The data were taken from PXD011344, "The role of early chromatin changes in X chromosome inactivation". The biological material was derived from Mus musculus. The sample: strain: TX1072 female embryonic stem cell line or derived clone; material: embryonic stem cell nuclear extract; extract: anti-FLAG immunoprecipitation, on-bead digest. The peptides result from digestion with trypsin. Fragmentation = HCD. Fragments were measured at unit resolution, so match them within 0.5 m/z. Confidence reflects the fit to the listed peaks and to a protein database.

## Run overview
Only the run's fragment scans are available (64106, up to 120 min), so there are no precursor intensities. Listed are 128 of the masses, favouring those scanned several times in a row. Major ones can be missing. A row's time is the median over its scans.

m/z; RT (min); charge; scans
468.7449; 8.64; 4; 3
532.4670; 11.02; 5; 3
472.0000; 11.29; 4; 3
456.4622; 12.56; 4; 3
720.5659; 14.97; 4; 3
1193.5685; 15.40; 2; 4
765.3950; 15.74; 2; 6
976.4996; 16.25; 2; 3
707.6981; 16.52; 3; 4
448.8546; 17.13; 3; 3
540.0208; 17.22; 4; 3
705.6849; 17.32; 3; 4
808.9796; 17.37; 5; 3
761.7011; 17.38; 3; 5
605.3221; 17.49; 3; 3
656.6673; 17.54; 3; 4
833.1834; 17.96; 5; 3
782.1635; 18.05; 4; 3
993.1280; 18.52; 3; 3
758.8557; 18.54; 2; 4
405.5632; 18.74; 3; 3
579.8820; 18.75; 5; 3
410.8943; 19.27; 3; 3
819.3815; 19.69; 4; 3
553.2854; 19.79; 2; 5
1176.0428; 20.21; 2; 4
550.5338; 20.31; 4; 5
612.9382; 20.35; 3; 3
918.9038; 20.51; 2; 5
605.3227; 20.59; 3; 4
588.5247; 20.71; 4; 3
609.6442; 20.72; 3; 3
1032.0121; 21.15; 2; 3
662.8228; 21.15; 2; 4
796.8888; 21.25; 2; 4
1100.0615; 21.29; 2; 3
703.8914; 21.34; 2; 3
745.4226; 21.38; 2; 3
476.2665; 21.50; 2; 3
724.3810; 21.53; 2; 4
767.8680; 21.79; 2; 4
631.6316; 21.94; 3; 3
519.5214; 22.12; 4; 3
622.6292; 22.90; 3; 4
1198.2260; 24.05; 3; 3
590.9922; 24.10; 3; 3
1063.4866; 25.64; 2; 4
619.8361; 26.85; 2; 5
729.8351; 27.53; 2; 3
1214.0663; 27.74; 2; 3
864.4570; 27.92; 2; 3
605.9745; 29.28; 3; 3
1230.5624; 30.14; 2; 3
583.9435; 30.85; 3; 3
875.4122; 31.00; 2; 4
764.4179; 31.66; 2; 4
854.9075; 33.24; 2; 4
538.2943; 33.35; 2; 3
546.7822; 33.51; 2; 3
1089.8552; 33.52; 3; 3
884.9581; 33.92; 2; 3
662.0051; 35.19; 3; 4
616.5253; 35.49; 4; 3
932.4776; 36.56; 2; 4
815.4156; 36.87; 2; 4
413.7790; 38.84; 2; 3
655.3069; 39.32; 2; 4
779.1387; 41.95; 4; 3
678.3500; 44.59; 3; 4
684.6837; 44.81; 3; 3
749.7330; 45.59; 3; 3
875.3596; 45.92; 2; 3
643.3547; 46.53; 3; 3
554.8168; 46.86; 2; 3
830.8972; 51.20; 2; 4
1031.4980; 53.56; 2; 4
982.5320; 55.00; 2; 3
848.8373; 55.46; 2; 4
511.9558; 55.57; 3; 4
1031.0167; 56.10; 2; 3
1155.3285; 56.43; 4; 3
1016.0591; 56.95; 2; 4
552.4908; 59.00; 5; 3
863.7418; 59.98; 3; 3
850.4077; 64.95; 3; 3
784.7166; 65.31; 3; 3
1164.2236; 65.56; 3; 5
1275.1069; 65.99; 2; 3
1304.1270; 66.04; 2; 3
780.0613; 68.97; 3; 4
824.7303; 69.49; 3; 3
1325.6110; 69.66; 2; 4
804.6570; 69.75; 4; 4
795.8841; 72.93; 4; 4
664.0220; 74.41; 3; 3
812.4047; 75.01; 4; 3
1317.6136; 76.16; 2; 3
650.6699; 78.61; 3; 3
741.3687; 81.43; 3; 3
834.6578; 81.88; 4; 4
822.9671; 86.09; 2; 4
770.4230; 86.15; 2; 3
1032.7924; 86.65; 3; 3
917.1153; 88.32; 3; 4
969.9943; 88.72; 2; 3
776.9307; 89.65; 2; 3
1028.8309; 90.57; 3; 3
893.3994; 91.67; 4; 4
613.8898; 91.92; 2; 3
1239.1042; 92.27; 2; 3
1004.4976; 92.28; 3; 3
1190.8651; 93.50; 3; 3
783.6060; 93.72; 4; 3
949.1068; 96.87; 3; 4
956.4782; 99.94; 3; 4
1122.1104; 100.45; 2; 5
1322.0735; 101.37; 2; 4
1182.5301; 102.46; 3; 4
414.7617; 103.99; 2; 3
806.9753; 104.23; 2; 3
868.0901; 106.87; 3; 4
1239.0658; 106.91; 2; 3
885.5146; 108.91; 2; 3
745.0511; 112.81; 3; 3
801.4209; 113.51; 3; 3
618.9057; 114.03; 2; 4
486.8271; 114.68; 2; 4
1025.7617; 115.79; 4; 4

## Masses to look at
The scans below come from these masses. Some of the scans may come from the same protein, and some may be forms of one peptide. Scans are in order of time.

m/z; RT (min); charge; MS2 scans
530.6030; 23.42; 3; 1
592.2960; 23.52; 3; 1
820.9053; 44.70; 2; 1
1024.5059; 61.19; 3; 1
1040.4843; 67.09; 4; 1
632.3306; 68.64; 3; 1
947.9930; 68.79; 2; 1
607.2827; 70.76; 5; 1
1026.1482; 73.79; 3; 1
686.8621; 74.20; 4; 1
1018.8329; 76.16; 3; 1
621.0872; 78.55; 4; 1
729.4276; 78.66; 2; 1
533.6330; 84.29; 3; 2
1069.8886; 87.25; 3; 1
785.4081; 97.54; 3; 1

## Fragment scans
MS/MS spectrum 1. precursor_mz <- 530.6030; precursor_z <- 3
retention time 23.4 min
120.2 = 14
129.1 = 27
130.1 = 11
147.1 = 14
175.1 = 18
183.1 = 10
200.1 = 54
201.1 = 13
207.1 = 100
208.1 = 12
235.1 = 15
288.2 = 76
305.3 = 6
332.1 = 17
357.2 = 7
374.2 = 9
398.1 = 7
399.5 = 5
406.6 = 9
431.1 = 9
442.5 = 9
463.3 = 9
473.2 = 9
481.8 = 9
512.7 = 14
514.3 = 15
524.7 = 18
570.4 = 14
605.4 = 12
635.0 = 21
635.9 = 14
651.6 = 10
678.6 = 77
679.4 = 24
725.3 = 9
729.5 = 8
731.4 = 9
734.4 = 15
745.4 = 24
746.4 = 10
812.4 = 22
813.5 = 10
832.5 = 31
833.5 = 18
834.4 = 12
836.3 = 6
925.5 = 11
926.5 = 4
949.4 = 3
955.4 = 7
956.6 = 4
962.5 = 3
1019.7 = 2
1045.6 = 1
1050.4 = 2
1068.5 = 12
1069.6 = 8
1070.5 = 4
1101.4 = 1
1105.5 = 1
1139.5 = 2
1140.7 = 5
Peptide: SFSEDVISHKGDLR - very strong, 99%
Source protein: Microtubule-actin cross-linking factor 1, isoforms 1/2/3/4 (Macf1, Q9QXZ0) (or a close relative)
Interpreted peaks:
120.2	immonium F
175.1	y1
207.1	a2
235.1	b2
288.2	y2
406.6	y7++
463.3	y8++
512.7	y9++
524.7	precursor-H2O+++
570.4	y10++
635.0	y11++
651.6	b12++
678.6	y12++
725.3	y6
812.4	y7
813.5	y7 13C
925.5	y8
926.5	y8 13C
1139.5	y10

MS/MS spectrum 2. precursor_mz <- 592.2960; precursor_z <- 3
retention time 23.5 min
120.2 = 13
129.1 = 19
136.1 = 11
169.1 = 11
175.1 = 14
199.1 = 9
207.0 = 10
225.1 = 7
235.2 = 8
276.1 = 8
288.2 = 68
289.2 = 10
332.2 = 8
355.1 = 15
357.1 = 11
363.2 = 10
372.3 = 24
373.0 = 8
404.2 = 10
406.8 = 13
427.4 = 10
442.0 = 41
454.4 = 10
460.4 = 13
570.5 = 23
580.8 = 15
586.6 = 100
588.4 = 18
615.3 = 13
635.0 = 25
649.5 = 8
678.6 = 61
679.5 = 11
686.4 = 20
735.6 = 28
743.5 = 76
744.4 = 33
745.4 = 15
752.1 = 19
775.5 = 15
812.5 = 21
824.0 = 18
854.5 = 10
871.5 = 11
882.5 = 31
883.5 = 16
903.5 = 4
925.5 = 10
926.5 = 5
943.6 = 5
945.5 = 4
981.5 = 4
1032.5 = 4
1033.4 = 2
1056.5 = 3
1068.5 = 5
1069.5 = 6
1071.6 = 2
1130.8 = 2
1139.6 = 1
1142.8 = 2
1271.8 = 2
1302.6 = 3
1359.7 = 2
Relative to scan 1, this peptide measures about 185.08 Da heavier. Recurring here: scan 1's y2, y7, y7++, y8, y10, y10++, y11++ and y12++.
Peptide: QGSFSEDVISHKGDLR - very strong, 99%
Source protein: Microtubule-actin cross-linking factor 1, isoforms 1/2/3/4 (Macf1, Q9QXZ0)
Interpreted peaks:
120.2	immonium F
169.1	b2-NH3
175.1	y1
288.2	y2
363.2	y6++
406.8	y7++
454.4	y8-H2O++
460.4	y4
570.5	y10++
586.6	precursor-H2O+++
588.4	y5
635.0	y11++
649.5	b12-H2O++
678.6	y12++
735.6	b14-H2O++
752.1	y13++
812.5	y7
824.0	y15++
925.5	y8
926.5	y8 13C
945.5	b9-H2O
1032.5	b10-H2O
1139.6	y10

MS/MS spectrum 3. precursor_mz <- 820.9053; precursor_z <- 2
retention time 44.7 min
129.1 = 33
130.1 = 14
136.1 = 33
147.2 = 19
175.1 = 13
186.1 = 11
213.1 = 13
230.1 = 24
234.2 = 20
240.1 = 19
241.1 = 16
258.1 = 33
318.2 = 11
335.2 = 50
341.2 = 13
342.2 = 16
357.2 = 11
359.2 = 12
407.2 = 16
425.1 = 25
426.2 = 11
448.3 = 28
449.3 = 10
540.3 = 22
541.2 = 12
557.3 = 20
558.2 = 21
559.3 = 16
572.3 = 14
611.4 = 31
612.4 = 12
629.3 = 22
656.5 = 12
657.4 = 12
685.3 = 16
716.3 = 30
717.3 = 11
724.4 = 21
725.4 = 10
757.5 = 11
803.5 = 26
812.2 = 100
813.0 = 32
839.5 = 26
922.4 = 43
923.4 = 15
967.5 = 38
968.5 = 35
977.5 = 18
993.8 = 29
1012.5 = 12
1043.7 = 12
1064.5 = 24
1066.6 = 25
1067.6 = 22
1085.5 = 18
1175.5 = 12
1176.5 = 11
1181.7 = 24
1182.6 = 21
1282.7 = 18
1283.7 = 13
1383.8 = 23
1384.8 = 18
Peptide: QETTDVQDLYITSK - very strong, 99%
Source protein: Microtubule-actin cross-linking factor 1, isoforms 1/2/3/4 (Macf1, Q9QXZ0)
Interpreted peaks:
129.1	y1-H2O
136.1	immonium Y
147.2	y1
230.1	a2
234.2	y2
240.1	b2-H2O
258.1	b2
318.2	y3-NH3
335.2	y3
341.2	b3-H2O
342.2	b3-NH3
359.2	b3
448.3	y4
449.3	y4 13C
557.3	b5-H2O
558.2	b5-NH3
611.4	y5
612.4	y5 13C
724.4	y6
725.4	y6 13C
812.2	precursor-H2O++
839.5	y7
967.5	y8
1012.5	b9-H2O
1066.6	y9
1175.5	b10-H2O
1181.7	y10
1182.6	y10 13C
1282.7	y11
1283.7	y11 13C
1383.8	y12
1384.8	y12 13C

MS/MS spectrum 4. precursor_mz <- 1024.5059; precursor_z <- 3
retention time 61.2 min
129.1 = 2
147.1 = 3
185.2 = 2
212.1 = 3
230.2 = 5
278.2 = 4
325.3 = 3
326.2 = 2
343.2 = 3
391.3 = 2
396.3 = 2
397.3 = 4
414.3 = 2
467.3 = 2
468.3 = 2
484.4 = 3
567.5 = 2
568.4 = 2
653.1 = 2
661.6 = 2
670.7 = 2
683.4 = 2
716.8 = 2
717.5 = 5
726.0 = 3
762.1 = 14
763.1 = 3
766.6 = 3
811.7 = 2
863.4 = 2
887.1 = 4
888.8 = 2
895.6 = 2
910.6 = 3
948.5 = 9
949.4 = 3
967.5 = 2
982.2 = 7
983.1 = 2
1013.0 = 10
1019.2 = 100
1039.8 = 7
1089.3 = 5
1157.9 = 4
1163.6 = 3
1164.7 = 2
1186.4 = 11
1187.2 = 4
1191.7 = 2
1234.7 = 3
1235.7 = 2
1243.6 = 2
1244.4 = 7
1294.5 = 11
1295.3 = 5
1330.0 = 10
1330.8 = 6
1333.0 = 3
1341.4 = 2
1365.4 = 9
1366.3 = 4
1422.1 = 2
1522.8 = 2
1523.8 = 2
Peptide: QTLAATDGHVDVNQVPETLDRQYELMK - very strong, 99%
Source protein: Microtubule-actin cross-linking factor 1, isoforms 1/2/3/4 (Macf1, Q9QXZ0)
Interpreted peaks:
129.1	y1-H2O
147.1	y1
212.1	b2-H2O
230.2	b2
278.2	y2
325.3	b3-H2O
343.2	b3
391.3	y3
396.3	b4-H2O
414.3	b4
468.3	b5-NH3
484.4	y7++
726.0	b14++
762.1	y12++
948.5	y25+++
967.5	y7
1039.8	y17++
1089.3	y18++
1157.9	y19++
1186.4	y20++ or b22-H2O++
1191.7	b12-NH3
1243.6	y21++
1294.5	y22++
1330.0	y23++
1341.4	b24++
1365.4	y24++
1522.8	y12
1523.8	y12 13C

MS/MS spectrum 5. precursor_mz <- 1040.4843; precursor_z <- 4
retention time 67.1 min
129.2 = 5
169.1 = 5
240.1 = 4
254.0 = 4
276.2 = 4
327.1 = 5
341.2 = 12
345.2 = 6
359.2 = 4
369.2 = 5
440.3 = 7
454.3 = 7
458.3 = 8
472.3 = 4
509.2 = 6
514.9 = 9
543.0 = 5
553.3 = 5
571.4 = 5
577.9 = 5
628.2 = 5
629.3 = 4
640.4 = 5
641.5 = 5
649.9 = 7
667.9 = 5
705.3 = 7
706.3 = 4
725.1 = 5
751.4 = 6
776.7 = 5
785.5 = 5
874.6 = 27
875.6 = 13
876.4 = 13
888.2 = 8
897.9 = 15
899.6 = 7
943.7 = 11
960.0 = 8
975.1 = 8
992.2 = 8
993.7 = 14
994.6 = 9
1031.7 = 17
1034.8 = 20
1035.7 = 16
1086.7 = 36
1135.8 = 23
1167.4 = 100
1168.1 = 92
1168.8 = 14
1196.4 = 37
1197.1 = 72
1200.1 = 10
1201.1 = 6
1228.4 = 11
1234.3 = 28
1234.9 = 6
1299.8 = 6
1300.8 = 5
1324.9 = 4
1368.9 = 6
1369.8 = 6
Peptide: VSASILSPFGFEGESSYQVSVTHPCSESCDLKPREETR - strong, 90%
Source protein: Microtubule-actin cross-linking factor 1, isoforms 1/2/3/4 (Macf1, Q9QXZ0)
Interpreted peaks:
169.1	b2-H2O
240.1	b3-H2O
276.2	y2
327.1	b4-H2O
345.2	b4
440.3	b5-H2O
458.3	b5
514.9	y8++
553.3	b6-H2O
571.4	b6
640.4	b7-H2O
874.6	a9
943.7	y16++ or b18++
993.7	b19++
1086.7	b21++ or y29+++
1135.8	y30+++
1168.1	y31+++
1196.4	b23-H2O++

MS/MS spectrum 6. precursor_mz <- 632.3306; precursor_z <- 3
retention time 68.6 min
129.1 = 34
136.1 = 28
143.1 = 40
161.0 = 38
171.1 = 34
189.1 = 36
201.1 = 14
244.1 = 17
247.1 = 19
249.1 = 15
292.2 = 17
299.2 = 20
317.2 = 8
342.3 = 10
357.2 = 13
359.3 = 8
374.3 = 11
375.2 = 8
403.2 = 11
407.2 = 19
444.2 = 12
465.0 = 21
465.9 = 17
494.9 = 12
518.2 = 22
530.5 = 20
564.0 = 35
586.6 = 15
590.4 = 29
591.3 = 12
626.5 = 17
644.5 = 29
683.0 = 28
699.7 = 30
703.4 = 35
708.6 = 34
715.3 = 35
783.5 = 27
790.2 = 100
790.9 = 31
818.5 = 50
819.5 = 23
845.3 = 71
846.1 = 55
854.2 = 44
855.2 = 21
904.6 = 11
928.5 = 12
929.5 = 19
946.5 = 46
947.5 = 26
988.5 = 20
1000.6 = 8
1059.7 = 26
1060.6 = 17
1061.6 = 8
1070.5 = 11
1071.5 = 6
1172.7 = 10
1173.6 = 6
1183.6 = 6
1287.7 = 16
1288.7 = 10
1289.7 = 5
Peptide: STQYQDLLQDLSEKVK - very strong, 99%
Source protein: Microtubule-actin cross-linking factor 1, isoforms 1/2/3/4 (Macf1, Q9QXZ0)
Interpreted peaks:
129.1	y1-H2O
136.1	immonium Y
161.0	a2
171.1	b2-H2O
189.1	b2
299.2	b3-H2O
317.2	b3
357.2	y3-NH3
374.3	y3
530.5	y9++ or b9-H2O++
590.4	y5
591.3	y5 13C
626.5	precursor-H2O+++
644.5	y11++ or b11-H2O++
703.4	y6
708.6	y12++
790.2	y13++
818.5	y7
819.5	y7 13C
854.2	y14++
904.6	y15++
928.5	y8-H2O
929.5	y8-NH3
946.5	y8
947.5	y8 13C
1059.7	y9
1060.6	y9 13C
1172.7	y10
1173.6	y10 13C
1287.7	y11
1288.7	y11 13C

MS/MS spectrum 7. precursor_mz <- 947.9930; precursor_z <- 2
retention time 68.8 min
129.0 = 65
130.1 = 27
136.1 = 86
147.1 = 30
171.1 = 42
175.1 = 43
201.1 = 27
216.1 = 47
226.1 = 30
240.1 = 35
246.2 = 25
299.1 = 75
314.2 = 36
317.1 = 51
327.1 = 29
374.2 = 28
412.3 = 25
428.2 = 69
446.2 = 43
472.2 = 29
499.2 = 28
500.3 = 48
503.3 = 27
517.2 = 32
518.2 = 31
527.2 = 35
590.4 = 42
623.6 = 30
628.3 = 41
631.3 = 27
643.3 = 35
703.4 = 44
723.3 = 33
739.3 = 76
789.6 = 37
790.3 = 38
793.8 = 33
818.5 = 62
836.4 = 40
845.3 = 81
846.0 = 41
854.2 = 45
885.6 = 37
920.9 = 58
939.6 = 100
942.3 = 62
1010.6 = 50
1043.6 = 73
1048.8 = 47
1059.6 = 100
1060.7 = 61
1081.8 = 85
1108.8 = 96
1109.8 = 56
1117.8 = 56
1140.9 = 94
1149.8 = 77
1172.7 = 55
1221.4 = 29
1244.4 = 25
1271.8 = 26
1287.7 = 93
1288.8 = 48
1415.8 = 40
The same neutral mass as scan 6, in a different charge state and at about the same time. The peaks in common include scan 6's y3, y5, y6, y7, y9, y10, y11 and y14++.
Peptide: STQYQDLLQDLSEKVK - very strong, 99%
Source protein: Microtubule-actin cross-linking factor 1, isoforms 1/2/3/4 (Macf1, Q9QXZ0)
Interpreted peaks:
136.1	immonium Y
147.1	y1
171.1	b2-H2O
246.2	y2
299.1	b3-H2O
317.1	b3
374.2	y3
503.3	y4
590.4	y5
703.4	y6
723.3	b6
818.5	y7
836.4	b7
854.2	y14++
1059.6	y9
1060.7	y9 13C
1172.7	y10
1287.7	y11
1288.8	y11 13C
1415.8	y12

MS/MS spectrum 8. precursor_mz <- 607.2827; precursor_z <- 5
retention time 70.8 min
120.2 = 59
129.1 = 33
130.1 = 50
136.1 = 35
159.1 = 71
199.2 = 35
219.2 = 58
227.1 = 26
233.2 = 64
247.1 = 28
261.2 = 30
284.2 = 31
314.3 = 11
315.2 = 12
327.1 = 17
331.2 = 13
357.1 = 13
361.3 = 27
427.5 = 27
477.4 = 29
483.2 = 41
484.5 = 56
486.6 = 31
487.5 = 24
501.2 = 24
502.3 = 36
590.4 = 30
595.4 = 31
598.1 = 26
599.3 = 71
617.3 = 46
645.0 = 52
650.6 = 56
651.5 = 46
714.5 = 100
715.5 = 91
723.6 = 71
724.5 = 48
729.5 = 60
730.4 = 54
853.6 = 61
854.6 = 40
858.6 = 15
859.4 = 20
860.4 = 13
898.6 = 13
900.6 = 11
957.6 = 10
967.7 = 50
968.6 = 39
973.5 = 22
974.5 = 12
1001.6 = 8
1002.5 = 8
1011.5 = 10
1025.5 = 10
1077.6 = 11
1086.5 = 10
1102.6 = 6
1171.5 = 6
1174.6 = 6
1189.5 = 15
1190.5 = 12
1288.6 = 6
Peptide: FLQDHKEFENWLQQSENELDSMHK - very strong, 99%
Source protein: Microtubule-actin cross-linking factor 1, isoforms 1/2/3/4 (Macf1, Q9QXZ0)
Interpreted peaks:
120.2	immonium F
129.1	y1-H2O
159.1	immonium W
233.2	a2
261.2	b2
284.2	y2
361.3	a3
502.3	y4
595.4	y10++
617.3	y5
645.0	b10++
723.6	y12++
858.6	b13++
859.4	y7
860.4	y7 13C
898.6	b7
973.5	y8
974.5	y8 13C
1102.6	y9
1171.5	y10-H2O
1174.6	b9
1189.5	y10
1190.5	y10 13C
1288.6	b10

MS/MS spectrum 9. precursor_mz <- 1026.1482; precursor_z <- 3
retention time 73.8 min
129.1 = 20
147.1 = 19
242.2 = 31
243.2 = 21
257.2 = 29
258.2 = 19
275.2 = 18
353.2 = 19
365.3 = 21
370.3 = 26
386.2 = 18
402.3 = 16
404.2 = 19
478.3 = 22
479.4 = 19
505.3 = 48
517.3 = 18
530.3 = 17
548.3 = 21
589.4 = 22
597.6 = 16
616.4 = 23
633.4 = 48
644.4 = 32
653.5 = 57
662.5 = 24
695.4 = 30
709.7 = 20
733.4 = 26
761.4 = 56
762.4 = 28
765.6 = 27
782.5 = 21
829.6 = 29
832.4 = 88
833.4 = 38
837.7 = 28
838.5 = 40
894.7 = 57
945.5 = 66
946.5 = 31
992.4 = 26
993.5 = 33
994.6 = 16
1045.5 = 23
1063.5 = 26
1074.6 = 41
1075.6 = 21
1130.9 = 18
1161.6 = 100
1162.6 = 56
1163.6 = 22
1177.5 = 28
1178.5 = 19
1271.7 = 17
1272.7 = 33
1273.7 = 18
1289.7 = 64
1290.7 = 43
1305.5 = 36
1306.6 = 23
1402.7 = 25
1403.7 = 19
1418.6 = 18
Peptide: TYHDLCDGSANQLQQLQSELAQQTEQK - very strong, 99%
Source protein: Microtubule-actin cross-linking factor 1, isoforms 1/2/3/4 (Macf1, Q9QXZ0)
Interpreted peaks:
129.1	y1-H2O
147.1	y1
257.2	y2-H2O
275.2	y2
386.2	y3-H2O
402.3	b3
404.2	y3
505.3	y4
517.3	b4
589.4	b11++
616.4	y5-NH3
633.4	y5
653.5	b12++
709.7	b13++
733.4	b6
761.4	y6
762.4	y6 13C
832.4	y7
833.4	y7 13C
837.7	b15++
894.7	b16++
945.5	y8
946.5	y8 13C
992.4	b9
1045.5	b10-H2O
1063.5	b10
1074.6	y9
1075.6	y9 13C
1161.6	y10
1162.6	y10 13C
1177.5	b11
1178.5	b11 13C
1271.7	y11-H2O or y23-H2O++
1289.7	y11
1290.7	y11 13C
1305.5	b12
1306.6	b12 13C
1402.7	y12
1403.7	y12 13C
1418.6	b13

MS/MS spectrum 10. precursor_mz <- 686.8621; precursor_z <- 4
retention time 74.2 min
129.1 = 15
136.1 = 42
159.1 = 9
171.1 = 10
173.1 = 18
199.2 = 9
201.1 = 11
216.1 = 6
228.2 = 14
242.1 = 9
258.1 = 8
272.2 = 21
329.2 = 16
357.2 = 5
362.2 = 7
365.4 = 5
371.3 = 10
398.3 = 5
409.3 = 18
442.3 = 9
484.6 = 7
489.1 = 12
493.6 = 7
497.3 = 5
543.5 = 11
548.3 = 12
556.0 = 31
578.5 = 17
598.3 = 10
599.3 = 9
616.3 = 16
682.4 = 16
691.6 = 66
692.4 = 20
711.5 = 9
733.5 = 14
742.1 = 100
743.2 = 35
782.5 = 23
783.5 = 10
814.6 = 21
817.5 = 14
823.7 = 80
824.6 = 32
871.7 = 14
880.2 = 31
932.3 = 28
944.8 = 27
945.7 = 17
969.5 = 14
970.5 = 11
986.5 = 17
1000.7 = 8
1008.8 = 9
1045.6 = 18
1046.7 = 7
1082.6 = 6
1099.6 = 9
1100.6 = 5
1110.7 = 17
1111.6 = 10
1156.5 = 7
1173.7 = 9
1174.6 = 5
Peptide: LNTSEALQELYTGTISQISSAKHPR - very strong, 99%
Source protein: Microtubule-actin cross-linking factor 1, isoforms 1/2/3/4 (Macf1, Q9QXZ0)
Interpreted peaks:
136.1	immonium Y
228.2	b2
272.2	y2
329.2	b3
365.4	b7++
398.3	b4-H2O
409.3	y3
442.3	y12+++
556.0	y10++
598.3	b6-H2O
616.3	b6
691.6	y13++
742.1	y14++
782.5	y7
783.5	y7 13C
814.6	y15-H2O++
823.7	y15++
880.2	y16++
944.8	y17++
969.5	b9-NH3
986.5	b9
1008.8	y18++
1082.6	b10-NH3
1099.6	b10
1110.7	y10
1111.6	y10 13C

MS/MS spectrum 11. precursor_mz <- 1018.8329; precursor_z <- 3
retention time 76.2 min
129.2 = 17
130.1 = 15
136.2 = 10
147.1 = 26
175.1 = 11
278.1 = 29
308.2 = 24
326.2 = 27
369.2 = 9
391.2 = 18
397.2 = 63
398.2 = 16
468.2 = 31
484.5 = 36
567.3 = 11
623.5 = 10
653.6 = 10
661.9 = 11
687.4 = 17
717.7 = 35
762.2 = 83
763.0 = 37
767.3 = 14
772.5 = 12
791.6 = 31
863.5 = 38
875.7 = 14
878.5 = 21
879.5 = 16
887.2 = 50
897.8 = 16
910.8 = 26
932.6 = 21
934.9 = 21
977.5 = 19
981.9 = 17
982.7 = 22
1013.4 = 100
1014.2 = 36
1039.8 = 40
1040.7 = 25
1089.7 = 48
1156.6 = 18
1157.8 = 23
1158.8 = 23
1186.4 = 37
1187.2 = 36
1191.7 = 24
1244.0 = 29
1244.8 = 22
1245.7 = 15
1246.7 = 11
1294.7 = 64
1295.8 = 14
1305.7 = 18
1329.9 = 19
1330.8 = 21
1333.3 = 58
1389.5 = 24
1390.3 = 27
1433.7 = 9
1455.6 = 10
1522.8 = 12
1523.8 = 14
Against scan 4, the neutral mass is about 17.02 Da lighter. Recurring here: that scan's y3, y7++, y12, y12++, y17++, y19++, y21++ and y23++. Moved by the same mass, divided by the ion's charge: scan 4's b3 to 326.2, b4 to 397.2, b14++ to 717.7.
Peptide: (-17.03)-QTLAATDGHVDVNQVPETLDRQYELMK - very strong, 99%
Source protein: Microtubule-actin cross-linking factor 1, isoforms 1/2/3/4 (Macf1, Q9QXZ0)
Interpreted peaks:
129.2	y1-H2O
136.2	immonium Y
147.1	y1
278.1	y2
308.2	b3-H2O
326.2	b3
369.2	a4
391.2	y3
397.2	b4
398.2	b4 13C
468.2	b5
484.5	y7++
653.6	b13++
717.7	b14++
762.2	y12++
767.3	b15++
791.6	b22+++ or y20+++
863.5	y22+++
875.7	y14++
878.5	b9
887.2	y23+++
910.8	y24+++
932.6	y15++
977.5	b10
981.9	y16++ or y26+++
1039.8	y17++
1157.8	y19++
1186.4	y20++ or b22++
1191.7	b12
1244.0	y21++
1305.7	b13
1329.9	y23++
1389.5	b25++
1433.7	b14
1522.8	y12
1523.8	y12 13C

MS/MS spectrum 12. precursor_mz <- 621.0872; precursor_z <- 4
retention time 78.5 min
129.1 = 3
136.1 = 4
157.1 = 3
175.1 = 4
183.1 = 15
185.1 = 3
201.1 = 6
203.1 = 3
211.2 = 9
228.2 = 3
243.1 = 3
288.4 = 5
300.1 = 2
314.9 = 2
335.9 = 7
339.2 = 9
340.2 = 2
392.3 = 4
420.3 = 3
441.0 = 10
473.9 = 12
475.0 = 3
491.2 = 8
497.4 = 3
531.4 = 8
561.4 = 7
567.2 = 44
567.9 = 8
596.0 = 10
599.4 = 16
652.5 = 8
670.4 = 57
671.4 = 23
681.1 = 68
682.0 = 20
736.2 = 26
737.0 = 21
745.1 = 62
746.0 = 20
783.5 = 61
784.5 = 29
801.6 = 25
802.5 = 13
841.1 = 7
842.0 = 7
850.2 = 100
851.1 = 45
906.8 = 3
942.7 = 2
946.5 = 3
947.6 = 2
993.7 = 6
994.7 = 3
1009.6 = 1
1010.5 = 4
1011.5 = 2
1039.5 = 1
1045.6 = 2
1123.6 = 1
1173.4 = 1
Peptide: RLETVALPLQGLEDLAADRMNR - very strong, 99%
Source protein: Microtubule-actin cross-linking factor 1, isoforms 1/2/3/4 (Macf1, Q9QXZ0)
Interpreted peaks:
129.1	a1
157.1	y1-H2O
175.1	y1
335.9	b6++
392.3	b7++
420.3	y3
441.0	b8++
473.9	y8++
531.4	y9++
567.2	y15+++
596.0	y10++
599.4	b5
670.4	b6
671.4	b6 13C
681.1	y12++
736.2	y13-H2O++ or y13-NH3++
745.1	y13++
783.5	b7
784.5	b7 13C
801.6	y14++
841.1	y15-H2O++
850.2	y15++
906.8	y16++
946.5	y8
947.6	y8 13C
993.7	b9
994.7	b9 13C

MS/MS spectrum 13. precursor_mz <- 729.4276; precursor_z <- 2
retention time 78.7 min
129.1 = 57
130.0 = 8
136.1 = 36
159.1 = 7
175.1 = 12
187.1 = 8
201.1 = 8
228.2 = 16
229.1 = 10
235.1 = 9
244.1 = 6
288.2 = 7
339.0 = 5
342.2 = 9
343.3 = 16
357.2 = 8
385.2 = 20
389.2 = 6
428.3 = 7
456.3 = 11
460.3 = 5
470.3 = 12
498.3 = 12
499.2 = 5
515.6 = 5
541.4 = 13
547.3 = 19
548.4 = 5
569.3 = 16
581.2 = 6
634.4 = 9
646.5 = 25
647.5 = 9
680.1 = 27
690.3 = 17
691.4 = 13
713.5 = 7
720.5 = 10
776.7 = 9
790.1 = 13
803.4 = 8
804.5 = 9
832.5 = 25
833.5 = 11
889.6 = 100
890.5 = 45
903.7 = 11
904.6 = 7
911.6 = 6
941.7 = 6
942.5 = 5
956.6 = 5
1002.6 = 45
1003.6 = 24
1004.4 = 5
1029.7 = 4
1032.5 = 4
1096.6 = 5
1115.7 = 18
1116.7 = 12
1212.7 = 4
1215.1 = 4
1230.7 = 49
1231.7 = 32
Peptide: VKDLLGWVSTLAR - very strong, 99%
Source protein: Microtubule-actin cross-linking factor 1, isoforms 1/2/3/4 (Macf1, Q9QXZ0)
Interpreted peaks:
159.1	immonium W
175.1	y1
228.2	b2
342.2	y3-NH3
343.3	b3
428.3	a4
456.3	b4
460.3	y4
541.4	a5
547.3	y5
548.4	y5 13C
569.3	b5
646.5	y6
647.5	y6 13C
680.1	y12++
720.5	precursor-H2O++
832.5	y7
833.5	y7 13C
889.6	y8
890.5	y8 13C
911.6	b8
1002.6	y9
1003.6	y9 13C
1115.7	y10
1116.7	y10 13C
1230.7	y11
1231.7	y11 13C

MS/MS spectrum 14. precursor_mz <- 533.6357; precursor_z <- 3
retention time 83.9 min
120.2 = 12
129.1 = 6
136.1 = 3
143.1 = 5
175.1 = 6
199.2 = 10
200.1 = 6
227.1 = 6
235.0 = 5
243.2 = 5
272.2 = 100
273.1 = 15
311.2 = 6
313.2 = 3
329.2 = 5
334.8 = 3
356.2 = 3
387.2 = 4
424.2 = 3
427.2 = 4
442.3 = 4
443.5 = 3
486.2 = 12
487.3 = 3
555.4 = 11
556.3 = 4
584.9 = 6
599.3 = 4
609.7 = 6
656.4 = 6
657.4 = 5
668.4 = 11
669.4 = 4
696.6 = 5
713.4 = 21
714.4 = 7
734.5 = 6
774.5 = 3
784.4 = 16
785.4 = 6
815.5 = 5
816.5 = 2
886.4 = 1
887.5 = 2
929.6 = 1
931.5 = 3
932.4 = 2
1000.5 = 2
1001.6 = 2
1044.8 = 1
Peptide: LLEAQLFAGGIVDPR - very strong, 99%
Source protein: Microtubule-actin cross-linking factor 1, isoforms 1/2/3/4 (Macf1, Q9QXZ0)
Interpreted peaks:
120.2	immonium F
175.1	y1
199.2	a2
227.1	b2
272.2	y2
356.2	b3
387.2	y3
427.2	b4
486.2	y4
487.3	y4 13C
555.4	b5
556.3	b5 13C
599.3	y5
656.4	y6
668.4	b6
669.4	b6 13C
713.4	y7
714.4	y7 13C
784.4	y8
785.4	y8 13C
815.5	b7
816.5	b7 13C
886.4	b8
931.5	y9
932.4	y9 13C
1000.5	b10

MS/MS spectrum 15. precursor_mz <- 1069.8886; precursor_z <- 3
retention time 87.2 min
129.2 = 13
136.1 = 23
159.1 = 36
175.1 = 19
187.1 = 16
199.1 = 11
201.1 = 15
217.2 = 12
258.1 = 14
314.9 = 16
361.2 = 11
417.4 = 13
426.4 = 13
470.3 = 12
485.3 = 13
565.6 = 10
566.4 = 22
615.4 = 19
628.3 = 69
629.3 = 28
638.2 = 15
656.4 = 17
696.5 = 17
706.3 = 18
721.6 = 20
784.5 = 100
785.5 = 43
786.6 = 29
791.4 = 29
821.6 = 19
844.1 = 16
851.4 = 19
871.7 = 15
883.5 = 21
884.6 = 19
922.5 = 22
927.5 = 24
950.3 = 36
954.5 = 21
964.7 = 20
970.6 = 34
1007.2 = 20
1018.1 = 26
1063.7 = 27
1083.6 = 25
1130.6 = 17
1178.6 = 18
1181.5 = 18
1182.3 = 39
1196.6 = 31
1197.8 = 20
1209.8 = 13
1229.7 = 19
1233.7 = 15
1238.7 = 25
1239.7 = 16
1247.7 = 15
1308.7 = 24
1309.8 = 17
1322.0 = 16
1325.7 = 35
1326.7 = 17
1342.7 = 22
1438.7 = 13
Peptide: NLNQHSGSYEVIVAEGEALLLSVPPGEEKK - strong, 90%
Source protein: Microtubule-actin cross-linking factor 1, isoforms 1/2/3/4 (Macf1, Q9QXZ0)
Interpreted peaks:
129.2	y1-H2O
136.1	immonium Y
470.3	b4
615.4	b11++
721.6	b13++
784.5	y7
785.5	y7 13C
821.6	b15++
883.5	y8
950.3	b18++
970.6	y9
1083.6	y10
1130.6	b10
1196.6	y11
1197.8	y11 13C
1325.7	b12-NH3
1326.7	b12-NH3 13C
1342.7	b12

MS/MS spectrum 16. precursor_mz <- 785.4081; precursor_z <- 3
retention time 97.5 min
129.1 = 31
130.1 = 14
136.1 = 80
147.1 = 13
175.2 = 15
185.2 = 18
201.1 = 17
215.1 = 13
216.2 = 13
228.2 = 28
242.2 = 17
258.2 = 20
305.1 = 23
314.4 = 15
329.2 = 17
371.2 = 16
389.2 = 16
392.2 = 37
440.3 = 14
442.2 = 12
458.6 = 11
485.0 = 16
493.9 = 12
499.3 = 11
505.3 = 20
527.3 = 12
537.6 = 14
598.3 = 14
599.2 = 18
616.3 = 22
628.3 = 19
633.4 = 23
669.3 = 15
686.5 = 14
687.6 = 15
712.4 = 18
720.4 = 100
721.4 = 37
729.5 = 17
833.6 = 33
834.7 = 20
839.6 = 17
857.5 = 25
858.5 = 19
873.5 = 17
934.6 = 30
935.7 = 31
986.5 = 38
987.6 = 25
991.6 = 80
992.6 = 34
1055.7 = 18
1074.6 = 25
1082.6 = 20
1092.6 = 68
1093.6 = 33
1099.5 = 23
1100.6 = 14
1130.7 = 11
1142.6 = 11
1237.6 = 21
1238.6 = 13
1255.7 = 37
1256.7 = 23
Compared with scan 10, this peptide measures about 390.22 Da lighter. The peaks in common include scan 10's b2, b3, b6, b9 and b10. Shifted by that mass, divided by the ion's charge: scan 10's y7 to 392.2 (y4 here), y10 to 720.4 (y7 here), y15++ to 628.3 (y12++ here).
Peptide: LNTSEALQELYTGTISQISSAK - very strong, 99%
Source protein: Microtubule-actin cross-linking factor 1, isoforms 1/2/3/4 (Macf1, Q9QXZ0)
Interpreted peaks:
129.1	y1-H2O
136.1	immonium Y
147.1	y1
228.2	b2
305.1	y3
329.2	b3
392.2	y4
505.3	y5
527.3	b5-H2O
598.3	b6-H2O
616.3	b6
628.3	y12++
633.4	y6
712.4	b7-NH3
720.4	y7
721.4	y7 13C
729.5	b7
833.6	y8
834.7	y8 13C
857.5	b8
934.6	y9
986.5	b9
987.6	b9 13C
991.6	y10
992.6	y10 13C
1074.6	y11-H2O
1082.6	b10-NH3
1092.6	y11
1093.6	y11 13C
1099.5	b10
1100.6	b10 13C
1237.6	y12-H2O
1238.6	y12-H2O 13C
1255.7	y12
1256.7	y12 13C

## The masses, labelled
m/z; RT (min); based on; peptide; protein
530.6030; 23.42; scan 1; SFSEDVISHKGDLR; Macf1 (or a close relative)
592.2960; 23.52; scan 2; QGSFSEDVISHKGDLR; Macf1
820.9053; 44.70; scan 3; QETTDVQDLYITSK; Macf1
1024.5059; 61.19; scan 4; QTLAATDGHVDVNQVPETLDRQYELMK; Macf1
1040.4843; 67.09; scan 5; VSASILSPFGFEGESSYQVSVTHPCSESCDLKPREETR; Macf1
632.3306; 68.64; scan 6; STQYQDLLQDLSEKVK; Macf1
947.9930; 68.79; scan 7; STQYQDLLQDLSEKVK; Macf1
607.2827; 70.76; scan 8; FLQDHKEFENWLQQSENELDSMHK; Macf1
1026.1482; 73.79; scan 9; TYHDLCDGSANQLQQLQSELAQQTEQK; Macf1
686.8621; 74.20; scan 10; LNTSEALQELYTGTISQISSAKHPR; Macf1
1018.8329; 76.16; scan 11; (-17.03)-QTLAATDGHVDVNQVPETLDRQYELMK; Macf1
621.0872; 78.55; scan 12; RLETVALPLQGLEDLAADRMNR; Macf1
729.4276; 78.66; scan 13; VKDLLGWVSTLAR; Macf1
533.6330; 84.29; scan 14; LLEAQLFAGGIVDPR; Macf1
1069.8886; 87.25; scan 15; NLNQHSGSYEVIVAEGEALLLSVPPGEEKK; Macf1
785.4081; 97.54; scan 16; LNTSEALQELYTGTISQISSAK; Macf1

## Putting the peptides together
- Scans 1, 2, 3, 4, 5, 6, 7, 8, 9, 10, 11, 12, 13, 14, 15 and 16: 14 peptides of Microtubule-actin cross-linking factor 1, isoforms 1/2/3/4 (Macf1, Q9QXZ0). These scans cover residues 1431-1443, 1517-1543, 1770-1784, 2018-2042, 2841-2878, 3110-3123, 3749-3775, 3849-3872, 3887-3902, 4649-4664, 4730-4751 and 4806-4835 of its 7354 residues. 1 of the peptides could also come from a close relative.